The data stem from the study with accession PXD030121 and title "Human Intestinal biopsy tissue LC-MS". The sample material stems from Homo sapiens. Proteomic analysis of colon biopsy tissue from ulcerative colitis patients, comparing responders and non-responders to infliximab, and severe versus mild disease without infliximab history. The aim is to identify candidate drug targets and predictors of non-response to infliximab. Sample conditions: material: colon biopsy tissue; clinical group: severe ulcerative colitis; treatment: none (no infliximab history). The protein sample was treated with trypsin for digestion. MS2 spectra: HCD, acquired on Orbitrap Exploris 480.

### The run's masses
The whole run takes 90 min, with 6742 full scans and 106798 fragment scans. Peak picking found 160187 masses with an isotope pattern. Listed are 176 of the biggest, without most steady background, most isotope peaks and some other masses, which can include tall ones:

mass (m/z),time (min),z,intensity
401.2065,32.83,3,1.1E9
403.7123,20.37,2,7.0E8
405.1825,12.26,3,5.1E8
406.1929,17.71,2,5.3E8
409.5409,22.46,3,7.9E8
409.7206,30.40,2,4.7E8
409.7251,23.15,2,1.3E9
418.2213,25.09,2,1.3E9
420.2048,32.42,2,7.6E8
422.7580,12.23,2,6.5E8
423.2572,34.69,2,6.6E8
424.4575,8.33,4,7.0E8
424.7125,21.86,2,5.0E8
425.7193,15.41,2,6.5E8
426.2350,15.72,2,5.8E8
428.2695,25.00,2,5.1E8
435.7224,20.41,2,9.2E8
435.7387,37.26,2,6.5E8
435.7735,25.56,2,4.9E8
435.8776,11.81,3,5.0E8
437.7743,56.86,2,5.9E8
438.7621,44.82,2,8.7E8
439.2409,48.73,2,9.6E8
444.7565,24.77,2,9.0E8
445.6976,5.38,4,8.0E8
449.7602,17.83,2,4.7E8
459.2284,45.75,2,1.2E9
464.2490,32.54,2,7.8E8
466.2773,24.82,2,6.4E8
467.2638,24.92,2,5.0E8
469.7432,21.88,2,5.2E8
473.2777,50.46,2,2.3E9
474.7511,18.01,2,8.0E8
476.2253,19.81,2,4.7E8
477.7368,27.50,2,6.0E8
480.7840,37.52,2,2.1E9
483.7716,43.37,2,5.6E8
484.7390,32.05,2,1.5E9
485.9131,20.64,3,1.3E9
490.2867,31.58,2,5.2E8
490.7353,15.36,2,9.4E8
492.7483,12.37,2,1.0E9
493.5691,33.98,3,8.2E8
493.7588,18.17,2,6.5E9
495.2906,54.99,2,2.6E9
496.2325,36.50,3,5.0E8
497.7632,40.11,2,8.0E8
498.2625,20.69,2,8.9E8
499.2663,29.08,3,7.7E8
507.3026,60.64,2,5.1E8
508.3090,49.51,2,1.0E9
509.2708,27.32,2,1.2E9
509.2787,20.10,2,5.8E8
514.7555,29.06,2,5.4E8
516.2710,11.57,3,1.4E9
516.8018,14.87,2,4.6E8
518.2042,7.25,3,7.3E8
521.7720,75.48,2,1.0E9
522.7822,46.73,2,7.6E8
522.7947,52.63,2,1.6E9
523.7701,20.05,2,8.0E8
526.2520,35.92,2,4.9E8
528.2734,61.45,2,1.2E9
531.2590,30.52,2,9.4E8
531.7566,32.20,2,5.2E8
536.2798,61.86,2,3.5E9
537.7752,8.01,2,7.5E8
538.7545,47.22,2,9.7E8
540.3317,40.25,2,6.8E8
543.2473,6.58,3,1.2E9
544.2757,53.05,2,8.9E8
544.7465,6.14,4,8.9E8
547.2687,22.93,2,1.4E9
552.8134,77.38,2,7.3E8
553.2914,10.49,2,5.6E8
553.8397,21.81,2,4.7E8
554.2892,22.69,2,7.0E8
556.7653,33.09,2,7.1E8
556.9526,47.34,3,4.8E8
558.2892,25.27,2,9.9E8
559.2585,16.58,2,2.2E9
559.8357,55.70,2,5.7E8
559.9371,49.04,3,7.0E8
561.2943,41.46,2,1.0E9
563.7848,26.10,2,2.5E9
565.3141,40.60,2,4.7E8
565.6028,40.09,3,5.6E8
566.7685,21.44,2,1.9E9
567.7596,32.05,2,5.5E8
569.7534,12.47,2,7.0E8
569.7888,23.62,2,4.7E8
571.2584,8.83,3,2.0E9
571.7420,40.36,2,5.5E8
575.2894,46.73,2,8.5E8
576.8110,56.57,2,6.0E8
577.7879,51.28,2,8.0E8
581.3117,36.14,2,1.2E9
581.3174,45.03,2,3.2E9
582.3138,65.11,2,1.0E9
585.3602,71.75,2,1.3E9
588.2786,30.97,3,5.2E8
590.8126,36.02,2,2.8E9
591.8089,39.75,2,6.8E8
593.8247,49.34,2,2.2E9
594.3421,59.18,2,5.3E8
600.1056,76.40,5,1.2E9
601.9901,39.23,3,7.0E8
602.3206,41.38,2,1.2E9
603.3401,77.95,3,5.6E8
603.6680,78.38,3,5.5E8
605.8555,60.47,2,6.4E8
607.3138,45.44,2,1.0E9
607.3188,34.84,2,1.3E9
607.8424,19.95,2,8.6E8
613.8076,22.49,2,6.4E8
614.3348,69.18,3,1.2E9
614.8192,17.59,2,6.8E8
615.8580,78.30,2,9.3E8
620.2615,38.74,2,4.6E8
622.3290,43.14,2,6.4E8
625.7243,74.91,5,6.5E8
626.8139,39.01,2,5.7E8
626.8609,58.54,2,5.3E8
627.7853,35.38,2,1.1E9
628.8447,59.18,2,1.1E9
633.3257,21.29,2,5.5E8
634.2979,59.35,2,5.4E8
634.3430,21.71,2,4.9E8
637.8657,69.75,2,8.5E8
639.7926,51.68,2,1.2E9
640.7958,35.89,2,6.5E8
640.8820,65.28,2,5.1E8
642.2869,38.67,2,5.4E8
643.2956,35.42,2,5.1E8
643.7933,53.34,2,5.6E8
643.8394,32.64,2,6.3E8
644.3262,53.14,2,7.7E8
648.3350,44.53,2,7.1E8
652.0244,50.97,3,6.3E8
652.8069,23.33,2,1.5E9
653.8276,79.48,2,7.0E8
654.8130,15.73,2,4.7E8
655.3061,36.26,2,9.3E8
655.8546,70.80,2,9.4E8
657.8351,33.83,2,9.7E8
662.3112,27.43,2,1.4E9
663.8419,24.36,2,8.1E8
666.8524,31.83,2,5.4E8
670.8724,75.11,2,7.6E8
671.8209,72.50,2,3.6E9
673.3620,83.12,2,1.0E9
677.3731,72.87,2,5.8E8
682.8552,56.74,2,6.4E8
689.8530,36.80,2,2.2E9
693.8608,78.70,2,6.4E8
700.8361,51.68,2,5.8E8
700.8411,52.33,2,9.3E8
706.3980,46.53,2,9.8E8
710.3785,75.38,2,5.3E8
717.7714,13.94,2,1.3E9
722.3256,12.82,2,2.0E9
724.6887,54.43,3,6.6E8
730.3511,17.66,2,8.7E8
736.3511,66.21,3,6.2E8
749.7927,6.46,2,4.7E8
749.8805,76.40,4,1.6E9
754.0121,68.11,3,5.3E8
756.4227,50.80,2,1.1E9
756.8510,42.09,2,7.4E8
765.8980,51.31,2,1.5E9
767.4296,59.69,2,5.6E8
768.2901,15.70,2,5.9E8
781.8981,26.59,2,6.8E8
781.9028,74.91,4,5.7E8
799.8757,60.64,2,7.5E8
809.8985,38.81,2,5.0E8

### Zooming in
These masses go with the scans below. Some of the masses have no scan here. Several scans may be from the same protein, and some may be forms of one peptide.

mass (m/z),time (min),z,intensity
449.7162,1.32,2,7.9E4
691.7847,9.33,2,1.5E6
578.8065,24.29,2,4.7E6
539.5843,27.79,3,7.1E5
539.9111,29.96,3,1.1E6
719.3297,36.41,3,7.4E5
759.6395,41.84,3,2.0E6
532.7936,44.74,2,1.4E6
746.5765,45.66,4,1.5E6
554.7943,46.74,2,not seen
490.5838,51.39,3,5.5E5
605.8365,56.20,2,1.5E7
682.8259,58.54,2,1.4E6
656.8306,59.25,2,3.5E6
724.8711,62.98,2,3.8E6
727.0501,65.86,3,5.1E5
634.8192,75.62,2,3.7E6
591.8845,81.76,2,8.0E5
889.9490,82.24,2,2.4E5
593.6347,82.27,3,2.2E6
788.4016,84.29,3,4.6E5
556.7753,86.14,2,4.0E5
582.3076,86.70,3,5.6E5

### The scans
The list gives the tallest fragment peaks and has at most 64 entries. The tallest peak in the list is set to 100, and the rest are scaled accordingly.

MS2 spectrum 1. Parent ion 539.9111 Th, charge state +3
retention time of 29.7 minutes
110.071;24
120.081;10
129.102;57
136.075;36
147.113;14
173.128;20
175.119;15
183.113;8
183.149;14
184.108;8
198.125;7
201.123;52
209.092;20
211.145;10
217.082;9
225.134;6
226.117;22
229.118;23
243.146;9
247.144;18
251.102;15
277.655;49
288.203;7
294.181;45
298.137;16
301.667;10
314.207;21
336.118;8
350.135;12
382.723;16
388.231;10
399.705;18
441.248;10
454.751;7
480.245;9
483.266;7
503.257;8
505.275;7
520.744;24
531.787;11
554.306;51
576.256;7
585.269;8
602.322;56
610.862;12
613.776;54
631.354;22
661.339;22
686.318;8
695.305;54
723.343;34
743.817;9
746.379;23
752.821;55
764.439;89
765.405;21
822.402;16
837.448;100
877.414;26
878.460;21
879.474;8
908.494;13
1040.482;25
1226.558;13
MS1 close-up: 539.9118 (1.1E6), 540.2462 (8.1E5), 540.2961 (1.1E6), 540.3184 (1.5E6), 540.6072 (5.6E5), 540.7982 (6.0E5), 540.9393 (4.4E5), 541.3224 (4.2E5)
Peak labels: 175.119 -> y1 +R; 388.231 -> y3 +NV; 503.257 -> y4 +N[Deamidated]; 631.354 -> y5 +K; 746.379 -> y6 +D; 877.414 -> y7 +M; 1040.482 -> y8 +Y; 520.744 -> y8^2+; 585.269 -> y9^2+ +E; 1226.558 -> y10 +G; 613.776 -> y10^2+; 695.305 -> y11^2+ +Y; 752.821 -> y12^2+ +D; 229.118 -> b2 +ID; 576.256 -> y9-H2O^2+; 743.817 -> y12-H2O^2+; 201.123 -> a2; 336.118 -> DYG internal; 350.135 -> YGE internal; 136.075 -> imm Y
Candidates, best first:
1) IDYGEYMDKN[Deamidated]NVR (highly likely)
Source protein: Single-stranded DNA-binding protein, mitochondrial (SSBP1, Q04837)

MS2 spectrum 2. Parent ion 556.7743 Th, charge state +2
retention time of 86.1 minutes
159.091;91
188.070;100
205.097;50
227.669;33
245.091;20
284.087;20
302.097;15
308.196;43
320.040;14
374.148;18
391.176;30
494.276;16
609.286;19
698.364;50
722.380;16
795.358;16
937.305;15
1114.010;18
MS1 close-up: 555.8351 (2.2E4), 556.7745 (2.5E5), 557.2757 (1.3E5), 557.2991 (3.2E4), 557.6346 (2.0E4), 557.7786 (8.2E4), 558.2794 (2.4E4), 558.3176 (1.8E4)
Peak labels: 205.097 -> y1 +W; 391.176 -> y2 +W; 698.364 -> y5 +PPL; 302.097 -> b3 +EGD; 609.286 -> b6 +LPP; 284.087 -> b3-H2O; 308.196 -> LPP internal; 494.276 -> PPLW internal; 159.091 -> imm W
Candidates, best first:
1) EGDLPPLWW (almost certain)
Source protein: NADH dehydrogenase [ubiquinone] 1 beta subcomplex subunit 9 (NDUFB9, Q9Y6M9)

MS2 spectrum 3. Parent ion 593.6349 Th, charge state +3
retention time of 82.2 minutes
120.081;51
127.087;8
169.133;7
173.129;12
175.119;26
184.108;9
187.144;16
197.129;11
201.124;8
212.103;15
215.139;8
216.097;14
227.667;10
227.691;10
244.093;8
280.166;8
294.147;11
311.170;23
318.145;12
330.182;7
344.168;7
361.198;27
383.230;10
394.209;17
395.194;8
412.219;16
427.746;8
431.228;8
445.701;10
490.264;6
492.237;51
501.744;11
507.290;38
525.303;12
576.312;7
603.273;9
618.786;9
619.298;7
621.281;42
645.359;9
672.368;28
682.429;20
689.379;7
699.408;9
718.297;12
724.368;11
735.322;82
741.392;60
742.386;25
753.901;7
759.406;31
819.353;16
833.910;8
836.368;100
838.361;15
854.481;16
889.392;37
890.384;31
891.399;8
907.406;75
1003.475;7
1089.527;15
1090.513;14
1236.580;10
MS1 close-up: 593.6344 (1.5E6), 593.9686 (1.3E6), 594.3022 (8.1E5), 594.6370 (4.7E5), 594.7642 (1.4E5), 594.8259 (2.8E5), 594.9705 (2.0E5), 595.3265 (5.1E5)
Peak labels: 175.119 -> y1 +R; 361.198 -> y2 +W; 492.237 -> y3 +M; 621.281 -> y4 +E; 735.322 -> y5 +N; 836.368 -> y6 +T; 907.406 -> y7 +A; 212.103 -> b2 +NP; 311.170 -> b3 +V; 412.219 -> b4 +T; 525.303 -> b5 +I; 672.368 -> b6 +F; 759.406 -> b7 +S; 344.168 -> y2-NH3; 603.273 -> y4-H2O; 718.297 -> y5-NH3; 819.353 -> y6-NH3; 889.392 -> y7-H2O; 890.384 -> y7-NH3; 1003.475 -> y8-NH3; 501.744 -> y8-H2O^2+; 1236.580 -> y10-H2O; 618.786 -> y10-H2O^2+; 294.147 -> b3-NH3; 394.209 -> b4-H2O; 395.194 -> b4-NH3; 507.290 -> b5-H2O; 741.392 -> b7-H2O; 854.481 -> b8-H2O; 184.108 -> a2; 169.133 -> PV-CO internal; 173.129 -> VT-CO internal; 187.144 -> TI-CO internal; 197.129 -> PV internal; 201.124 -> VT internal; 215.139 -> TI internal; 216.097 -> TN internal; 244.093 -> NE internal; 645.359 -> PVTIFS internal; 120.081 -> imm F
Candidates, best first:
1) NPVTIFSLATNEMWR (almost certain)
Source protein: Single-stranded DNA-binding protein, mitochondrial (SSBP1, Q04837)

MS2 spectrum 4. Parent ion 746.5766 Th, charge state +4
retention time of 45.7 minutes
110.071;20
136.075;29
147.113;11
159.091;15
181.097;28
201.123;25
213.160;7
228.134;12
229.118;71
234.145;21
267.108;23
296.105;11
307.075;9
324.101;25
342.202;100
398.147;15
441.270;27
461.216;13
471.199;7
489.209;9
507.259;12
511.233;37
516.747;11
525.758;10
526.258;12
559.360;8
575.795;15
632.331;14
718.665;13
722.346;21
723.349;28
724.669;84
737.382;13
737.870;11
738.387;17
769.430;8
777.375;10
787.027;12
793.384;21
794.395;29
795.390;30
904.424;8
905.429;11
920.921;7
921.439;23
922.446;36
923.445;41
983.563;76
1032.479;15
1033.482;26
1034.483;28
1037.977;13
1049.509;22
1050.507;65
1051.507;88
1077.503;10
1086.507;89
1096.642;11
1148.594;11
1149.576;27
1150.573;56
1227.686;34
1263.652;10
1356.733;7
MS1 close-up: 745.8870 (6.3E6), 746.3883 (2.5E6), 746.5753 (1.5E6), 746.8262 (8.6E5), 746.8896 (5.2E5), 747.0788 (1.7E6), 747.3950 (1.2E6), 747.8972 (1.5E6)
Peak labels: 559.360 -> y5; 777.375 -> y15^2+; 920.921 -> y18^2+ +SEA; 1037.977 -> y20^2+ +SF; 1086.507 -> y21^2+ +P; 724.669 -> y21^3+; 324.101 -> b2 +YC[Carbamidomethyl]; 1077.503 -> y21-H2O^2+; 296.105 -> a2; 110.071 -> imm H; 136.075 -> imm Y; 159.091 -> imm W
Candidates, best first:
1) YC[Carbamidomethyl]SGTGWPSFSEAHGTSGSDESHTGILR (about even)
Source protein: Methionine-R-sulfoxide reductase B2, mitochondrial (MSRB2, Q9Y3D2), if the peptide is right
Probably co-isolated: DLLVQQASQC[Carbamidomethyl]LSK (2+), giving 147.113 -> y1; 229.118 -> b2; 234.145 -> y2; 342.202 -> b3; 441.270 -> b4; 507.259 -> y4; 793.384 -> y7; 1049.509 -> y9

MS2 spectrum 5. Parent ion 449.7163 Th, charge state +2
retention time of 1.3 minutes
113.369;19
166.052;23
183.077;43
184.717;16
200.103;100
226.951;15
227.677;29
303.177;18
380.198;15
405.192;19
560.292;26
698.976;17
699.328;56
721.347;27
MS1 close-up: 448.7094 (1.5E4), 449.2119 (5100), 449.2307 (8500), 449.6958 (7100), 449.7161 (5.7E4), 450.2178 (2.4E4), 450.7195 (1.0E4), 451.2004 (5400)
Peak labels: 699.328 -> y6; 200.103 -> b3 +AGA; 405.192 -> y8-H2O^2+
Candidates, best first:
1) AGADPPDQK (about even)
Source protein: Transmembrane protein 178A (TMEM178A, Q8NBL3), if the peptide is right

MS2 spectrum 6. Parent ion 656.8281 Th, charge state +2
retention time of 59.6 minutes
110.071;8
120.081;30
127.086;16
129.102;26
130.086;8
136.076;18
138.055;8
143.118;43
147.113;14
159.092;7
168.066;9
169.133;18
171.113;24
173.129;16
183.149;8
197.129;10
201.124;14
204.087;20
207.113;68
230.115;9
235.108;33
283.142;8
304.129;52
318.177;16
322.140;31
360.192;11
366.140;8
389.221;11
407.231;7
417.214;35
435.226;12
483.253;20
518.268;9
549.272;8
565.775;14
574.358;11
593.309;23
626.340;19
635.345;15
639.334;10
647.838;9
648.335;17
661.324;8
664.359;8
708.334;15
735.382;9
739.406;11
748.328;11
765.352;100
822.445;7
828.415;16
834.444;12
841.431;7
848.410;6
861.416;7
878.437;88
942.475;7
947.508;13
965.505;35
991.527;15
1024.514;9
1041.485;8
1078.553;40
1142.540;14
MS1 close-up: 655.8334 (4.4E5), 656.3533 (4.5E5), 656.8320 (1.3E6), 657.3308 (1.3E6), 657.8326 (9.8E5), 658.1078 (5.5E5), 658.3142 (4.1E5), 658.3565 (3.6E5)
Peak labels: 147.113 -> y1 +K; 318.177 -> y3 +NG; 593.309 -> y5 +FQ; 708.334 -> y6 +D; 765.352 -> y7 +G; 878.437 -> y8 +I; 991.527 -> y9 +I; 1078.553 -> y10 +S; 235.108 -> b2 +SF; 322.140 -> b3 +S; 435.226 -> b4 +I; 129.102 -> y1-H2O; 130.086 -> y1-NH3; 748.328 -> y7-NH3; 861.416 -> y8-NH3; 304.129 -> b3-H2O; 417.214 -> b4-H2O; 207.113 -> a2; 407.231 -> a4; 143.118 -> IG-CO internal; 171.113 -> IG internal; 173.129 -> SI-CO internal; 201.124 -> SI internal; 120.081 -> imm F
Candidates, best first:
1) SFSIIGDFQNGK (almost certain)
Source protein: von Willebrand factor (VWF, P04275)

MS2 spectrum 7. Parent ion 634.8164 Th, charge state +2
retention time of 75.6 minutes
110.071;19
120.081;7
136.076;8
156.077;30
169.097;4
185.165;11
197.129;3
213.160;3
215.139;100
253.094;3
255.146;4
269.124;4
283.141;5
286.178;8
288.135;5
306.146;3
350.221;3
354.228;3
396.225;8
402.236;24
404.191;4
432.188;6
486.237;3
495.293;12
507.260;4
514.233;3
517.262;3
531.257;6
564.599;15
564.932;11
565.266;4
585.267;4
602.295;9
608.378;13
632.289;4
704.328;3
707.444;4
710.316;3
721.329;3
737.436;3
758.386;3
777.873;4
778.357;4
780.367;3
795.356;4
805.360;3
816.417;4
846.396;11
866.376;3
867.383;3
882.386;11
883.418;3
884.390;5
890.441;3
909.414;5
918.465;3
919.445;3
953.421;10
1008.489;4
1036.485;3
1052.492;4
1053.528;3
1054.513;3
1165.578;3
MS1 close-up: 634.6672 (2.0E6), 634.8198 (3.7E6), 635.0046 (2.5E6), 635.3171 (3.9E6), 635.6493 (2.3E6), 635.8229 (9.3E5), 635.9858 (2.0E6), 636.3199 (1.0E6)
Peak labels: 215.139 -> y2 +PV; 286.178 -> y3 +A; 816.417 -> y8; 306.146 -> b3 +FGT; 721.329 -> b7; 884.390 -> b8 +Y; 1054.513 -> b10 +VA; 197.129 -> y2-H2O; 288.135 -> b3-H2O; 866.376 -> b8-H2O; 867.383 -> b8-NH3; 1036.485 -> b10-H2O; 269.124 -> PGN internal; 432.188 -> PGNY internal; 531.257 -> PGNYV internal; 602.295 -> PGNYVA internal; 120.081 -> imm F; 136.076 -> imm Y
Candidates, best first:
1) FGTFPGNYVAPV (almost certain)
Source protein: Vinexin (SORBS3, O60504)
Probably co-isolated: EIPGGALVLVASYDDPGTK (3+), giving 402.236 -> y4; 517.262 -> y5; 632.289 -> y6; 795.356 -> y7; 882.386 -> y8; 953.421 -> y9; 1052.492 -> y10; 1165.578 -> y11

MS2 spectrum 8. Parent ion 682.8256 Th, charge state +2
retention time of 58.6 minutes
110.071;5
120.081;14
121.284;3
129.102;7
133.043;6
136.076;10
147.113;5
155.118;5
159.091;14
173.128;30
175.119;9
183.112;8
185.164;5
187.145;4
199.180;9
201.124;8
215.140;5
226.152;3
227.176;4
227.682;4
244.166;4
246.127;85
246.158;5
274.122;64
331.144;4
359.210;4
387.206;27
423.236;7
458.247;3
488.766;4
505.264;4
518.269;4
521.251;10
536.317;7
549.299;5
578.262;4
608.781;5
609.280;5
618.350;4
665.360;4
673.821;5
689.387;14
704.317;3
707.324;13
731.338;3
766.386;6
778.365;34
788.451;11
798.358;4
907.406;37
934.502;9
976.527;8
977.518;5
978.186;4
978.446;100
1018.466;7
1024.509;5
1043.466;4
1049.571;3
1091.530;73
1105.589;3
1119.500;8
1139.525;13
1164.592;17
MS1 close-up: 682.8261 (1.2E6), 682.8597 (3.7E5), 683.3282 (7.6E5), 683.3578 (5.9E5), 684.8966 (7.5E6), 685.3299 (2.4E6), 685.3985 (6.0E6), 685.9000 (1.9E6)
Peak labels: 175.119 -> y1 +R; 521.251 -> y4 +C[Carbamidomethyl]SV; 707.324 -> y5 +W; 778.365 -> y6 +A; 907.406 -> y7 +E; 978.446 -> y8 +A; 1091.530 -> y9 +I; 274.122 -> b2 +C[Carbamidomethyl]L; 387.206 -> b3 +I; 458.247 -> b4 +A; 133.043 -> a1; 246.127 -> a2; 359.210 -> a3; 673.821 -> p-H2O^2+; 199.180 -> LI-CO internal; 227.176 -> LI internal; 159.091 -> imm W
Candidates, best first:
1) C[Carbamidomethyl]LIAEAWC[Carbamidomethyl]SVR (almost certain)
Source protein: V-type proton ATPase 116 kDa subunit a 3 (TCIRG1, Q13488)
Probably co-isolated: TVDNFVALATGEK (2+), giving 147.113 -> y1; 201.124 -> b2; 505.264 -> y5; 618.350 -> y6; 689.387 -> y7; 788.451 -> y8; 1164.592 -> y11

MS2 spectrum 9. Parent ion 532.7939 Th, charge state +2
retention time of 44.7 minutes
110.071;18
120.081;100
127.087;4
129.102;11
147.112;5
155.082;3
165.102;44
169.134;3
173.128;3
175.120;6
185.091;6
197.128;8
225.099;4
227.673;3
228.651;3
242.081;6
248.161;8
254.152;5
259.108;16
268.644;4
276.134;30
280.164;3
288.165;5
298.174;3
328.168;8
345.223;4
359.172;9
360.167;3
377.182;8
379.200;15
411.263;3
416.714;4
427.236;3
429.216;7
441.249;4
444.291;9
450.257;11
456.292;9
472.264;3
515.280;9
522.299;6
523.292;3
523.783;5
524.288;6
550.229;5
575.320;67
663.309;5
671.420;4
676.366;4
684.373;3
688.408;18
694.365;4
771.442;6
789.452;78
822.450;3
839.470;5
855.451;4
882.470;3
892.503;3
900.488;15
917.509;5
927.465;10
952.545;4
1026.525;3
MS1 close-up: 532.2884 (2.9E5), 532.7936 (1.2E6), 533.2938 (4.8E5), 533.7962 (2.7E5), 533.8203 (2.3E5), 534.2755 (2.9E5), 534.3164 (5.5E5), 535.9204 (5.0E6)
Peak labels: 147.112 -> y1 +K; 248.161 -> y2 +T; 379.200 -> y3 +M; 575.320 -> y5 +PV; 288.165 -> y5^2+; 688.408 -> y6 +L; 789.452 -> y7 +T; 917.509 -> y8 +Q; 276.134 -> b2 +FQ; 377.182 -> b3 +T; 129.102 -> y1-H2O; 771.442 -> y7-H2O; 900.488 -> y8-NH3; 450.257 -> y8-H2O^2+; 259.108 -> b2-NH3; 359.172 -> b3-H2O; 523.783 -> p-H2O^2+; 169.134 -> PV-CO internal; 197.128 -> PV internal; 328.168 -> PVM internal; 411.263 -> TLPV internal; 429.216 -> PVMT internal; 441.249 -> LPVM internal; 120.081 -> imm F
Candidates, best first:
1) FQTLPVMTK (almost certain)
Source protein: Bactericidal permeability-increasing protein (BPI, P17213)

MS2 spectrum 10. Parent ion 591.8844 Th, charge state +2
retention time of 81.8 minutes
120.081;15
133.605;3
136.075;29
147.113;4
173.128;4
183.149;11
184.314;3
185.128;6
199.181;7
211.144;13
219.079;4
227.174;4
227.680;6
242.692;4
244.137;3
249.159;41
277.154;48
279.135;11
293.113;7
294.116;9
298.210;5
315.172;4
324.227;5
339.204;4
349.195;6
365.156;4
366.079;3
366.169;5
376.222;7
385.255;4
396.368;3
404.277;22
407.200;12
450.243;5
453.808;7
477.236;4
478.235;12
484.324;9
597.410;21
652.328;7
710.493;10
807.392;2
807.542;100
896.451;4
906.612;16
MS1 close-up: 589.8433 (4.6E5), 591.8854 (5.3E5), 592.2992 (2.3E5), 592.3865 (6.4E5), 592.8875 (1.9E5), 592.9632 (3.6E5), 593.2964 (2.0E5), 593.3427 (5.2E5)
Peak labels: 385.255 -> y3 +LPR; 484.324 -> y4 +V; 597.410 -> y5 +L; 710.493 -> y6 +I; 807.542 -> y7 +P; 404.277 -> y7^2+; 906.612 -> y8 +V; 453.808 -> y8^2+; 277.154 -> b2 +YI; 376.222 -> b3 +V; 249.159 -> a2; 183.149 -> PI-CO internal; 199.181 -> IL-CO internal; 211.144 -> PI internal; 227.174 -> IL internal; 324.227 -> PIL internal; 136.075 -> imm Y
Candidates, best first:
1) YIVPILVLPR (almost certain)
Source protein: Bactericidal permeability-increasing protein (BPI, P17213)

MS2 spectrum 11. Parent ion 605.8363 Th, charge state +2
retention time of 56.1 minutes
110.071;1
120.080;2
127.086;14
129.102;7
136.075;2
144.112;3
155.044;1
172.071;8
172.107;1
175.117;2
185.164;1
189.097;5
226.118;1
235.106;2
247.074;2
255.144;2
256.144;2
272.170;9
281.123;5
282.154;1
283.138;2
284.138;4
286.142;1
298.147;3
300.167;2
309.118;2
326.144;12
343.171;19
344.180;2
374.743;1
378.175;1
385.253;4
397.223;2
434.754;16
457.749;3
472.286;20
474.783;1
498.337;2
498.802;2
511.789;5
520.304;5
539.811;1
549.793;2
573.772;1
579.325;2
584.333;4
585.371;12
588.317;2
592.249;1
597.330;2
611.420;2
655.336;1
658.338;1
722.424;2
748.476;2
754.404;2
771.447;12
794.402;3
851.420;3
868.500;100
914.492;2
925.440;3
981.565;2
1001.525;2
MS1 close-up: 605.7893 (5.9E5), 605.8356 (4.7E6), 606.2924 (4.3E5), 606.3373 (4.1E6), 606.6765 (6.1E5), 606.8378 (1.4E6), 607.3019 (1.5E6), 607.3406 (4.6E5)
Peak labels: 175.117 -> y1 +R; 272.170 -> y2 +P; 385.253 -> y3 +I; 498.337 -> y4 +L; 611.420 -> y5 +L; 748.476 -> y6 +H; 374.743 -> y6^2+; 474.783 -> y8^2+ +AE; 255.144 -> y2-NH3; 235.106 -> a2; 110.071 -> imm H; 120.080 -> imm F
Candidates, best first:
1) DFAEHLLIPR (highly likely)
Source protein: Vitamin K-dependent protein Z (PROZ, P22891)

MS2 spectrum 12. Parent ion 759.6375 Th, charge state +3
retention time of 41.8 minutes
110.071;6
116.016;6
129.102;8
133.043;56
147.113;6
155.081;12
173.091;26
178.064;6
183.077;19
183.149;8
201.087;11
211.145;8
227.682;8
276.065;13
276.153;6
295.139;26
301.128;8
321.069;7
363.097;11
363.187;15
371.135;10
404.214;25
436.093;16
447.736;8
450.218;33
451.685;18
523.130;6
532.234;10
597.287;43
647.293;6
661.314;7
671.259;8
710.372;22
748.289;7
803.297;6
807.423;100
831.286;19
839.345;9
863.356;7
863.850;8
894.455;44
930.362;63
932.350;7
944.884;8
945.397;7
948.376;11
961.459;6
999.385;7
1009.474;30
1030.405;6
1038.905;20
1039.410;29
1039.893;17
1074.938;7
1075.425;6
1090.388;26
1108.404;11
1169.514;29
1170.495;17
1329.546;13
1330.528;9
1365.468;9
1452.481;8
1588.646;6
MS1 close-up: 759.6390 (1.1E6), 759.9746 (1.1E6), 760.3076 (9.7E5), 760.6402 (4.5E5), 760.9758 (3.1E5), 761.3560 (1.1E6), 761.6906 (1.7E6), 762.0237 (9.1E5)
Peak labels: 147.113 -> y1 +K; 276.153 -> y2 +E; 363.187 -> y3 +S; 450.218 -> y4 +S; 597.287 -> y5 +F; 710.372 -> y6 +L; 807.423 -> y7 +P; 404.214 -> y7^2+; 894.455 -> y8 +S; 447.736 -> y8^2+; 1009.474 -> y9 +D; 1169.514 -> y10 +C[Carbamidomethyl]; 1329.546 -> y11 +C[Carbamidomethyl]; 1588.646 -> y13 +C[Carbamidomethyl]V; 863.356 -> y14^2+ +H; 944.884 -> y15^2+ +Y; 1038.905 -> y17^2+ +GM; 201.087 -> b2 +EA; 948.376 -> b8; 1108.404 -> b9 +C[Carbamidomethyl]; 129.102 -> y1-H2O; 1030.405 -> y17-NH3^2+; 183.077 -> b2-H2O; 371.135 -> b4-H2O; 671.259 -> b6-H2O; 831.286 -> b7-H2O; 930.362 -> b8-H2O; 1090.388 -> b9-H2O; 1452.481 -> b12-H2O; 173.091 -> a2; 183.149 -> PL-CO internal; 211.145 -> PL internal; 276.065 -> C[Carbamidomethyl]D internal; 301.128 -> YH internal; 321.069 -> C[Carbamidomethyl]C[Carbamidomethyl] internal; 363.097 -> C[Carbamidomethyl]DS internal; 436.093 -> C[Carbamidomethyl]C[Carbamidomethyl]D internal; 523.130 -> C[Carbamidomethyl]C[Carbamidomethyl]DS internal; 661.314 -> PLFSSE internal; 110.071 -> imm H; 133.043 -> imm C(cam); 1039.410 -> y17^2+ 13C
Candidates, best first:
1) EAGMYHC[Carbamidomethyl]VC[Carbamidomethyl]C[Carbamidomethyl]DSPLFSSEK (almost certain)
Source protein: Methionine-R-sulfoxide reductase B2, mitochondrial (MSRB2, Q9Y3D2)

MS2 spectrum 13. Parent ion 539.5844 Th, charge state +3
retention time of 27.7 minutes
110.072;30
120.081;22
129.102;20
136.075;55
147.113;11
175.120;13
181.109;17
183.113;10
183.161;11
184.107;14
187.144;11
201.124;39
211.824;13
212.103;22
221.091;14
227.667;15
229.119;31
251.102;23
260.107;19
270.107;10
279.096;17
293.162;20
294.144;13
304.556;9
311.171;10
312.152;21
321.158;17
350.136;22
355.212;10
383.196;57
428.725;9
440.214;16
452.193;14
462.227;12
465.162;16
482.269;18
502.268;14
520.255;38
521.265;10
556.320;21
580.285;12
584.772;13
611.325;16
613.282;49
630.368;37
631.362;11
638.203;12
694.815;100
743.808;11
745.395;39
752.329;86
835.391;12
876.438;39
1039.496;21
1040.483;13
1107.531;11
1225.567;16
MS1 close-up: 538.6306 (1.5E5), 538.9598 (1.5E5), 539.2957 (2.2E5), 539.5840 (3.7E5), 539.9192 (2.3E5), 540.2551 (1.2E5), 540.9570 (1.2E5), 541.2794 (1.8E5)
Compared with scan 1, this peptide measures about 0.98 Da lighter. Recurring here: that scan's b2 and y1. Moved by the same mass: scan 1's y4 to 502.268, y5 to 630.368, y6 to 745.395, y7 to 876.438, y8 to 1039.496.
Peak labels: 175.120 -> y1 +R; 502.268 -> y4 +NNV; 630.368 -> y5 +K; 745.395 -> y6 +D; 876.438 -> y7 +M; 1039.496 -> y8 +Y; 520.255 -> y8^2+; 584.772 -> y9^2+ +E; 1225.567 -> y10 +G; 613.282 -> y10^2+; 694.815 -> y11^2+ +Y; 752.329 -> y12^2+ +D; 229.119 -> b2 +ID; 743.808 -> y12-NH3^2+; 201.124 -> a2; 221.091 -> YG internal; 251.102 -> DY-CO internal; 279.096 -> DY internal; 350.136 -> YGE internal; 465.162 -> DYGE internal; 136.075 -> imm Y
Candidates, best first:
1) IDYGEYMDKNNVR (almost certain)
Source protein: Single-stranded DNA-binding protein, mitochondrial (SSBP1, Q04837)

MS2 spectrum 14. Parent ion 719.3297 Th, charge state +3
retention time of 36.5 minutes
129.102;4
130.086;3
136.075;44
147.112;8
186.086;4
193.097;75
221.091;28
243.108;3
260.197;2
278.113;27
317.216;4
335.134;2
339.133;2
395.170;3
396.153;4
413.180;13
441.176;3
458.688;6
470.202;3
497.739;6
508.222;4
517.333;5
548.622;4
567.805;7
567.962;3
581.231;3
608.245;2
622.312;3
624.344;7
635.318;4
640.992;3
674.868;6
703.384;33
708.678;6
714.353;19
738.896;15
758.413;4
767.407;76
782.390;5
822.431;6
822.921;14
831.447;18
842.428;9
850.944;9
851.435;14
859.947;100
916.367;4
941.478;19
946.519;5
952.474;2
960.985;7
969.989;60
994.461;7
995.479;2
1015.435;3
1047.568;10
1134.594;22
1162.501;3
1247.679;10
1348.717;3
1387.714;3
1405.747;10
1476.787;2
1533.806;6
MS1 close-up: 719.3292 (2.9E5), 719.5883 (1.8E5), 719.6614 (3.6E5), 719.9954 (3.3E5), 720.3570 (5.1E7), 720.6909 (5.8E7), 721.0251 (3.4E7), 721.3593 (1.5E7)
Peak labels: 782.390 -> y8; 994.461 -> y10 +PD; 497.739 -> y10^2+; 916.367 -> b8; 458.688 -> b8^2+; 1015.435 -> b9 +V; 508.222 -> b9^2+; 1162.501 -> b10 +F
Candidates, best first:
1) [Gln->pyro-Glu]-QC[Carbamidomethyl]EAHLGHVFPDGPGPNGQR (about even)
Source protein: Methionine-R-sulfoxide reductase B2, mitochondrial (MSRB2, Q9Y3D2), if the peptide is right

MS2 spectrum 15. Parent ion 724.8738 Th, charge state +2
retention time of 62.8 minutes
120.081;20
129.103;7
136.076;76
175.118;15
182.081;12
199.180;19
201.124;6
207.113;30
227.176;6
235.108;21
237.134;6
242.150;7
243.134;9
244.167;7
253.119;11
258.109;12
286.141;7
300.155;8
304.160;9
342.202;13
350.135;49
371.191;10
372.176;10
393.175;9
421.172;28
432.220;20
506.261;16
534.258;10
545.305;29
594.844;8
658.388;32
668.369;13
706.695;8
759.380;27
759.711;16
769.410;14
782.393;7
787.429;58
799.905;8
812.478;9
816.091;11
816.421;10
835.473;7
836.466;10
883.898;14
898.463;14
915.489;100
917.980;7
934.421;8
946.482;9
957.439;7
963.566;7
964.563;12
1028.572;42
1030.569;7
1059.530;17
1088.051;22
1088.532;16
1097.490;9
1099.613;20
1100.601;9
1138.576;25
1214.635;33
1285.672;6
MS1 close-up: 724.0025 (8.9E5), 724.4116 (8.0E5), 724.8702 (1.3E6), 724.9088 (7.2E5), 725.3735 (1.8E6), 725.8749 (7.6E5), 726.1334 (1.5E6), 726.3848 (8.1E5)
Peak labels: 175.118 -> y1 +R; 304.160 -> y2 +E; 432.220 -> y3 +Q; 545.305 -> y4 +I; 658.388 -> y5 +I; 787.429 -> y6 +E; 915.489 -> y7 +Q; 1028.572 -> y8 +L; 1099.613 -> y9 +A; 1214.635 -> y10 +D; 1285.672 -> y11 +A; 235.108 -> b2 +YA; 350.135 -> b3 +D; 421.172 -> b4 +A; 534.258 -> b5 +L; 898.463 -> y7-NH3; 207.113 -> a2; 393.175 -> a4; 506.261 -> a5; 199.180 -> II-CO internal; 227.176 -> II internal; 242.150 -> LQ internal; 243.134 -> EI internal; 258.109 -> QE internal; 300.155 -> DAL internal; 371.191 -> LQE internal; 136.076 -> imm Y
Candidates, best first:
1) YADALQEIIQER (almost certain)
Source protein: Sulfide:quinone oxidoreductase, mitochondrial (SQOR, Q9Y6N5)

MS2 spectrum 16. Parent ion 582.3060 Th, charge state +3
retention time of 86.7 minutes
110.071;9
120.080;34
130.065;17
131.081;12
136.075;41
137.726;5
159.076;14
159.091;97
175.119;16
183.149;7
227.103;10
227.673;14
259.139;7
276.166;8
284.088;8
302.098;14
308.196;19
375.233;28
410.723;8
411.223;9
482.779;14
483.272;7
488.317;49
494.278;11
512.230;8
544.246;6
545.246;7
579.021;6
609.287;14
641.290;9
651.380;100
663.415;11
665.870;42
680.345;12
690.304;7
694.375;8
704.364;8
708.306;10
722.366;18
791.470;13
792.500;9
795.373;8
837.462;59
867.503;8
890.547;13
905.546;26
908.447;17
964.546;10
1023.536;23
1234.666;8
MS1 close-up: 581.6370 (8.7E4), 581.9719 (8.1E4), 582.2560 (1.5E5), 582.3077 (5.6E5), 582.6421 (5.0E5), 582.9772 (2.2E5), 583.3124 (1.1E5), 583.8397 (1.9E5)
Relative to scan 2, the neutral mass is about 632.36 Da heavier. The peaks in common include that scan's b3 and b6. Shifted by that mass: that scan's y1 to 837.462 (y6 here), y2 to 1023.536 (y7 here).
Peak labels: 175.119 -> y1 +R; 276.166 -> y2 +T; 375.233 -> y3 +V; 488.317 -> y4 +I; 651.380 -> y5 +Y; 837.462 -> y6 +W; 1023.536 -> y7 +W; 665.870 -> y10^2+ +PPL; 302.098 -> b3 +EGD; 512.230 -> b5 +LP; 609.287 -> b6 +P; 722.366 -> b7 +L; 908.447 -> b8 +W; 259.139 -> y2-NH3; 410.723 -> y6-NH3^2+; 284.088 -> b3-H2O; 704.364 -> b7-H2O; 159.076 -> a2; 694.375 -> a7; 308.196 -> LPP internal; 494.278 -> PPLW internal; 136.075 -> imm Y; 159.091 -> imm W
Candidates, best first:
1) EGDLPPLWWYIVTR (almost certain)
Source protein: NADH dehydrogenase [ubiquinone] 1 beta subcomplex subunit 9 (NDUFB9, Q9Y6M9)

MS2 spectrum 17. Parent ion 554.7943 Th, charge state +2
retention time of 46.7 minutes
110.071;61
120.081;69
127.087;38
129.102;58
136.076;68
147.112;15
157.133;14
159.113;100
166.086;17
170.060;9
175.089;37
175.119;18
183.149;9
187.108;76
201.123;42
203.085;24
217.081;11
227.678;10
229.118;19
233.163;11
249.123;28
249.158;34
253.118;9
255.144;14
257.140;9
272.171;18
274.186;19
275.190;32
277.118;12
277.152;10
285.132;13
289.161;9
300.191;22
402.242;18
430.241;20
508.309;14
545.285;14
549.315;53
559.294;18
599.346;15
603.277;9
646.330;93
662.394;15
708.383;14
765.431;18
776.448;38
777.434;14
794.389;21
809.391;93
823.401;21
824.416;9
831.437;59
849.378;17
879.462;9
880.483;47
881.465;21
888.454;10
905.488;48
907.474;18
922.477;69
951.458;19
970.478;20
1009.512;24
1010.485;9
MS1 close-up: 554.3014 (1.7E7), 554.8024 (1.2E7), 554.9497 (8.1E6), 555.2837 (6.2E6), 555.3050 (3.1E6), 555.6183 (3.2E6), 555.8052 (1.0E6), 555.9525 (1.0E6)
Peak labels: 175.119 -> y1 +R; 272.171 -> y2 +P; 559.294 -> y4 +WT; 646.330 -> y5 +S; 809.391 -> y6 +Y; 922.477 -> y7 +L; 187.108 -> b2 +SV; 300.191 -> b3 +L; 255.144 -> y2-NH3; 159.113 -> a2; 136.076 -> imm Y
Candidates, best first:
1) SVLYSWTPR (almost certain)
Source protein: T-lymphocyte surface antigen Ly-9 (LY9, Q9HBG7)

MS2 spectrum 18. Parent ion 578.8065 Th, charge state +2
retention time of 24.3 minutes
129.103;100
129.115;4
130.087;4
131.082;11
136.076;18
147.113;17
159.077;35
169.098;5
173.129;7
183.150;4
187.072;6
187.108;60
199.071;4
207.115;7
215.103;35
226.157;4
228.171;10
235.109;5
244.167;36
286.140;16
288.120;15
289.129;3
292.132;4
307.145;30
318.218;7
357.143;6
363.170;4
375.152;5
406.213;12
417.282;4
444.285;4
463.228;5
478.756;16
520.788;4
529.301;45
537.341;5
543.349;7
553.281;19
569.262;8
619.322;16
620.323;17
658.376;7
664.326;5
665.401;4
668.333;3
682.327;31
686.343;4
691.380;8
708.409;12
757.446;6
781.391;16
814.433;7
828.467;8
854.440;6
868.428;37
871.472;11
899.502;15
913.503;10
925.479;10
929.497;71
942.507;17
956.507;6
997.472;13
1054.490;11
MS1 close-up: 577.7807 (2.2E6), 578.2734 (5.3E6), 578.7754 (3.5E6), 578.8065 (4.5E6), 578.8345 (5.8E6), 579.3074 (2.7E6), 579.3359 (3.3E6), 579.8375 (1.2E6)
Peak labels: 147.113 -> y1 +K; 318.218 -> y2 +K[Carbamyl]; 417.282 -> y3 +V; 708.409 -> y5 +QY; 871.472 -> y6 +Y; 942.507 -> y7 +A; 215.103 -> b2 +DV; 286.140 -> b3 +A; 129.103 -> y1-H2O; 130.087 -> y1-NH3; 691.380 -> y5-NH3; 854.440 -> y6-NH3; 925.479 -> y7-NH3; 187.108 -> a2; 363.170 -> AYQ internal; 136.076 -> imm Y
Candidates, best first:
1) DVAYQYVK[Carbamyl]K (highly likely)
Source protein: Single-stranded DNA-binding protein, mitochondrial (SSBP1, Q04837)

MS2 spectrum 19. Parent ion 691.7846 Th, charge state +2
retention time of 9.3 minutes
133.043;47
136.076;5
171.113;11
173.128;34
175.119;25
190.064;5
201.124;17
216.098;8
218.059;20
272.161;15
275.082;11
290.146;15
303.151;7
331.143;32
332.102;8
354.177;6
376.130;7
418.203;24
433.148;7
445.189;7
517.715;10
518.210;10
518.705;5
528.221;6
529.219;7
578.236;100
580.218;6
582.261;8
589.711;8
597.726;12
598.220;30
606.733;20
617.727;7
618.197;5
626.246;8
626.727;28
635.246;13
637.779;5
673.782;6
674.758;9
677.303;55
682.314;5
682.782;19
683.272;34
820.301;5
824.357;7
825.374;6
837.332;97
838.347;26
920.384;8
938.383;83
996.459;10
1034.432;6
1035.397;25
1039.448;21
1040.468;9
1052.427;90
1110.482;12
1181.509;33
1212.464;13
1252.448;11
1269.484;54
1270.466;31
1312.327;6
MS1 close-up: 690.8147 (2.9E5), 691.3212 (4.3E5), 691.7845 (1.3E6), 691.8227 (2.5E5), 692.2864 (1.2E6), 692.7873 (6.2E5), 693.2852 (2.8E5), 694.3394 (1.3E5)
Peak labels: 175.119 -> y1 +R; 290.146 -> y2 +D; 418.203 -> y3 +Q; 578.236 -> y4 +C[Carbamidomethyl]; 677.303 -> y5 +V; 837.332 -> y6 +C[Carbamidomethyl]; 938.383 -> y7 +T; 1052.427 -> y8 +N; 1212.464 -> y9 +C[Carbamidomethyl]; 606.733 -> y9^2+; 1269.484 -> y10 +G; 635.246 -> y10^2+; 171.113 -> b2 +IG; 331.143 -> b3 +C[Carbamidomethyl]; 445.189 -> b4 +N; 820.301 -> y6-NH3; 920.384 -> y7-H2O; 1035.397 -> y8-NH3; 517.715 -> y8-H2O^2+; 518.210 -> y8-NH3^2+; 597.726 -> y9-H2O^2+; 598.220 -> y9-NH3^2+; 1252.448 -> y10-NH3; 626.246 -> y10-H2O^2+; 626.727 -> y10-NH3^2+; 528.221 -> b5-H2O; 303.151 -> a3; 682.782 -> p-H2O^2+; 683.272 -> p-NH3^2+; 190.064 -> GC[Carbamidomethyl]-CO internal; 216.098 -> NT internal; 218.059 -> GC[Carbamidomethyl] internal; 275.082 -> C[Carbamidomethyl]N internal; 332.102 -> GC[Carbamidomethyl]N internal; 376.130 -> C[Carbamidomethyl]NT internal; 433.148 -> GC[Carbamidomethyl]NT internal; 133.043 -> imm C(cam)
Candidates, best first:
1) IGC[Carbamidomethyl]NTC[Carbamidomethyl]VC[Carbamidomethyl]QDR (almost certain)
Source protein: von Willebrand factor (VWF, P04275)

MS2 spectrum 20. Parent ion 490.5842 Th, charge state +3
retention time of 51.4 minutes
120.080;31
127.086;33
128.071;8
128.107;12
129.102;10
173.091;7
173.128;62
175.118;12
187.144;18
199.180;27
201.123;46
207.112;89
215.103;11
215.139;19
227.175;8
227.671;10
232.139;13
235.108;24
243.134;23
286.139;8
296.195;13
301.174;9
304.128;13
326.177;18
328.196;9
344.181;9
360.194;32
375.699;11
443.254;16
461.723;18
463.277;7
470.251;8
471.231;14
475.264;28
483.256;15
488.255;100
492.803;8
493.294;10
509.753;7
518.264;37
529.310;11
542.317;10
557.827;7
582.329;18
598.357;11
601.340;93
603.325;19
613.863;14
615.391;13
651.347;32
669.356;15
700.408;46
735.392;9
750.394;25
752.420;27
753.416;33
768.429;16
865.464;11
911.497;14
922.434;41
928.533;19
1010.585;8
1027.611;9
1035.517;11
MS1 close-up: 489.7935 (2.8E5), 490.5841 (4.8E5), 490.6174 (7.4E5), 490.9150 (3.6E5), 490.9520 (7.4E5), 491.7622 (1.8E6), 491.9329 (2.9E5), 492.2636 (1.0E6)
Against scan 6, this peptide measures about 157.09 Da heavier. Recurring here: that scan's b2. Shifted by that mass: scan 6's y3 to 475.264 (y4 here), y5 to 750.394 (y6 here), y7 to 922.434 (y8 here), y8 to 1035.517 (y9 here).
Peak labels: 175.118 -> y1 +R; 475.264 -> y4 +N[Deamidated]GK; 603.325 -> y5 +Q; 750.394 -> y6 +F; 375.699 -> y6^2+; 922.434 -> y8 +GD; 461.723 -> y8^2+; 1035.517 -> y9 +I; 518.264 -> y9^2+; 235.108 -> b2 +SF; 509.753 -> y9-NH3^2+; 304.128 -> b3-H2O; 207.112 -> a2; 286.139 -> IGD internal; 120.080 -> imm F
Candidates, best first:
1) SFSIIGDFQN[Deamidated]GKR (highly likely)
Source protein: von Willebrand factor (VWF, P04275)

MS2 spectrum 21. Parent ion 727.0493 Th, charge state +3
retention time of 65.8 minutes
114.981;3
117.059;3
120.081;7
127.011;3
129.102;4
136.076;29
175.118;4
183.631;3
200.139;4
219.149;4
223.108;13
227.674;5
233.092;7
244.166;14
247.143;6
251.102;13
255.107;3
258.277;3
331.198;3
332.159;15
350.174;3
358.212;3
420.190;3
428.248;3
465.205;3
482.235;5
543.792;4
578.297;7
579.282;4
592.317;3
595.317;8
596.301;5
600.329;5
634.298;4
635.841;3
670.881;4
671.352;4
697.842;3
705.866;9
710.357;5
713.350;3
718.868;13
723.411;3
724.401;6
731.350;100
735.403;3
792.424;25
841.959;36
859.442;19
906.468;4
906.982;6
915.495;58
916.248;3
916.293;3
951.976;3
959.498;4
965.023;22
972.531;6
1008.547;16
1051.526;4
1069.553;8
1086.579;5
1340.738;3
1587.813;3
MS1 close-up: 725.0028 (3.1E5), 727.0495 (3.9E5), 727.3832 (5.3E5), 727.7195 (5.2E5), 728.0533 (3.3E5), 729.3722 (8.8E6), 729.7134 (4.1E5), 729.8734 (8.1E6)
Peak labels: 244.166 -> y2 +PK; 331.198 -> y3 +S; 1340.738 -> y12; 670.881 -> y12^2+; 735.403 -> y13^2+ +E; 792.424 -> y14^2+ +N; 841.959 -> y15^2+ +V; 915.495 -> y16^2+ +F; 965.023 -> y17^2+ +V; 1008.547 -> y18^2+ +S; 251.102 -> b2 +YS; 350.174 -> b3 +V; 596.301 -> b5 +FV; 710.357 -> b6 +N; 129.102 -> y1-H2O; 906.982 -> y16-NH3^2+; 233.092 -> b2-H2O; 332.159 -> b3-H2O; 578.297 -> b5-H2O; 959.498 -> b17-H2O^2+; 223.108 -> a2; 219.149 -> VF-CO internal; 247.143 -> VF internal; 120.081 -> imm F; 136.076 -> imm Y
Candidates, best first:
1) YSVFVNELSLRPISNESPK (almost certain)
Source protein: Conserved oligomeric Golgi complex subunit 2 (COG2, Q14746)

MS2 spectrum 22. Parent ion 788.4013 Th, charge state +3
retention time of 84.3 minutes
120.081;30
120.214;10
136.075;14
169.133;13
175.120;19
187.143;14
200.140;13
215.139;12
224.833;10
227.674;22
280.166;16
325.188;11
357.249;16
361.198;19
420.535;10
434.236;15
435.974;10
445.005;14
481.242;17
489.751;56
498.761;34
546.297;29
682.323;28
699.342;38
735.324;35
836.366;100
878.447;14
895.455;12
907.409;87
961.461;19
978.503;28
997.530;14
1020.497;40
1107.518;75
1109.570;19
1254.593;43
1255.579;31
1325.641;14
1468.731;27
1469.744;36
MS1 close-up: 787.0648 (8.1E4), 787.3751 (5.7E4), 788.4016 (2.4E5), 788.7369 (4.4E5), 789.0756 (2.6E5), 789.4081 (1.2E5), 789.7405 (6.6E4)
Compared with scan 3, this peptide measures about 584.30 Da heavier. Shared peaks include that scan's y1, y2, y5, y6 and y7. Shifted by that mass: that scan's b3 to 895.455 (b8 here).
Peak labels: 175.120 -> y1 +R; 361.198 -> y2 +W; 735.324 -> y5 +NEM; 836.366 -> y6 +T; 907.409 -> y7 +A; 1020.497 -> y8 +L; 1107.518 -> y9 +S; 1254.593 -> y10 +F; 1468.731 -> y12 +TI; 699.342 -> b6; 895.455 -> b8 +PV; 498.761 -> b9^2+ +T; 1109.570 -> y19-NH3^2+; 682.323 -> b6-NH3; 878.447 -> b8-NH3; 978.503 -> b9-H2O; 489.751 -> b9-H2O^2+; 546.297 -> b10-H2O^2+; 200.140 -> a2; 187.143 -> TI-CO internal; 215.139 -> TI internal; 120.081 -> imm F; 1469.744 -> y12 13C
Candidates, best first:
1) QVEGK[Carbamyl]NPVTIFSLATNEMWR (more likely than not)
2) [Carbamyl]-QVEGKNPVTIFSLATNEMWR (less likely)
Source protein: Single-stranded DNA-binding protein, mitochondrial (SSBP1, Q04837)

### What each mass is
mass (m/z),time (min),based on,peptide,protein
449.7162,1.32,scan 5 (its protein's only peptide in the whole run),AGADPPDQK (uncertain),"TMEM178A, if the peptide is right (rests on one peptide)"
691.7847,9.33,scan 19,IGC[Carbamidomethyl]NTC[Carbamidomethyl]VC[Carbamidomethyl]QDR,VWF
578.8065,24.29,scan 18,DVAYQYVK[Carbamyl]K,SSBP1
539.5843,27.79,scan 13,IDYGEYMDKNNVR,SSBP1
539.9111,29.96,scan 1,IDYGEYMDKN[Deamidated]NVR,SSBP1
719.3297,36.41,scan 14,[Gln->pyro-Glu]-QC[Carbamidomethyl]EAHLGHVFPDGPGPNGQR (uncertain),"MSRB2, if the peptide is right"
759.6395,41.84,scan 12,EAGMYHC[Carbamidomethyl]VC[Carbamidomethyl]C[Carbamidomethyl]DSPLFSSEK,MSRB2
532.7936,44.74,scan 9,FQTLPVMTK,BPI
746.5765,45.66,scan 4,YC[Carbamidomethyl]SGTGWPSFSEAHGTSGSDESHTGILR (uncertain),"MSRB2, if the peptide is right"
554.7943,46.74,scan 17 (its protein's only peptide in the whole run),SVLYSWTPR,LY9 (rests on one peptide)
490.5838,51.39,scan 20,SFSIIGDFQN[Deamidated]GKR,VWF
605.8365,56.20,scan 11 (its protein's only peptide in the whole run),DFAEHLLIPR,PROZ (rests on one peptide)
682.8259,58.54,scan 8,C[Carbamidomethyl]LIAEAWC[Carbamidomethyl]SVR,TCIRG1
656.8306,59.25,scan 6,SFSIIGDFQNGK,VWF
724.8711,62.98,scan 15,YADALQEIIQER,SQOR
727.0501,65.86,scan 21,YSVFVNELSLRPISNESPK,COG2
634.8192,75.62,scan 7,FGTFPGNYVAPV,SORBS3
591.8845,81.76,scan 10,YIVPILVLPR,BPI
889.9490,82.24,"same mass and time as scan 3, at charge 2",NPVTIFSLATNEMWR,SSBP1
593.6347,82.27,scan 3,NPVTIFSLATNEMWR,SSBP1
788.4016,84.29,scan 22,QVEGK[Carbamyl]NPVTIFSLATNEMWR (site uncertain),SSBP1
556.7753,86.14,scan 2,EGDLPPLWW,NDUFB9
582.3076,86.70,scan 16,EGDLPPLWWYIVTR,NDUFB9

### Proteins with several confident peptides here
- Scans 1, 3, 13, 18 and 22: 4 peptides of Single-stranded DNA-binding protein, mitochondrial (SSBP1, Q04837). These scans cover residues 47-66, 96-104 and 114-126 of its 148 residues.
- Scans 2 and 16: 2 peptides of NADH dehydrogenase [ubiquinone] 1 beta subcomplex subunit 9 (NDUFB9, Q9Y6M9). These scans cover residues 160-173 of its 179 residues.
- Scans 6, 19 and 20: 3 peptides of von Willebrand factor (VWF, P04275). These scans cover residues 69-81 and 844-854 of its 2813 residues.
- Scans 9 and 10: 2 peptides of Bactericidal permeability-increasing protein (BPI, P17213). These scans cover residues 221-229 and 438-447 of its 487 residues.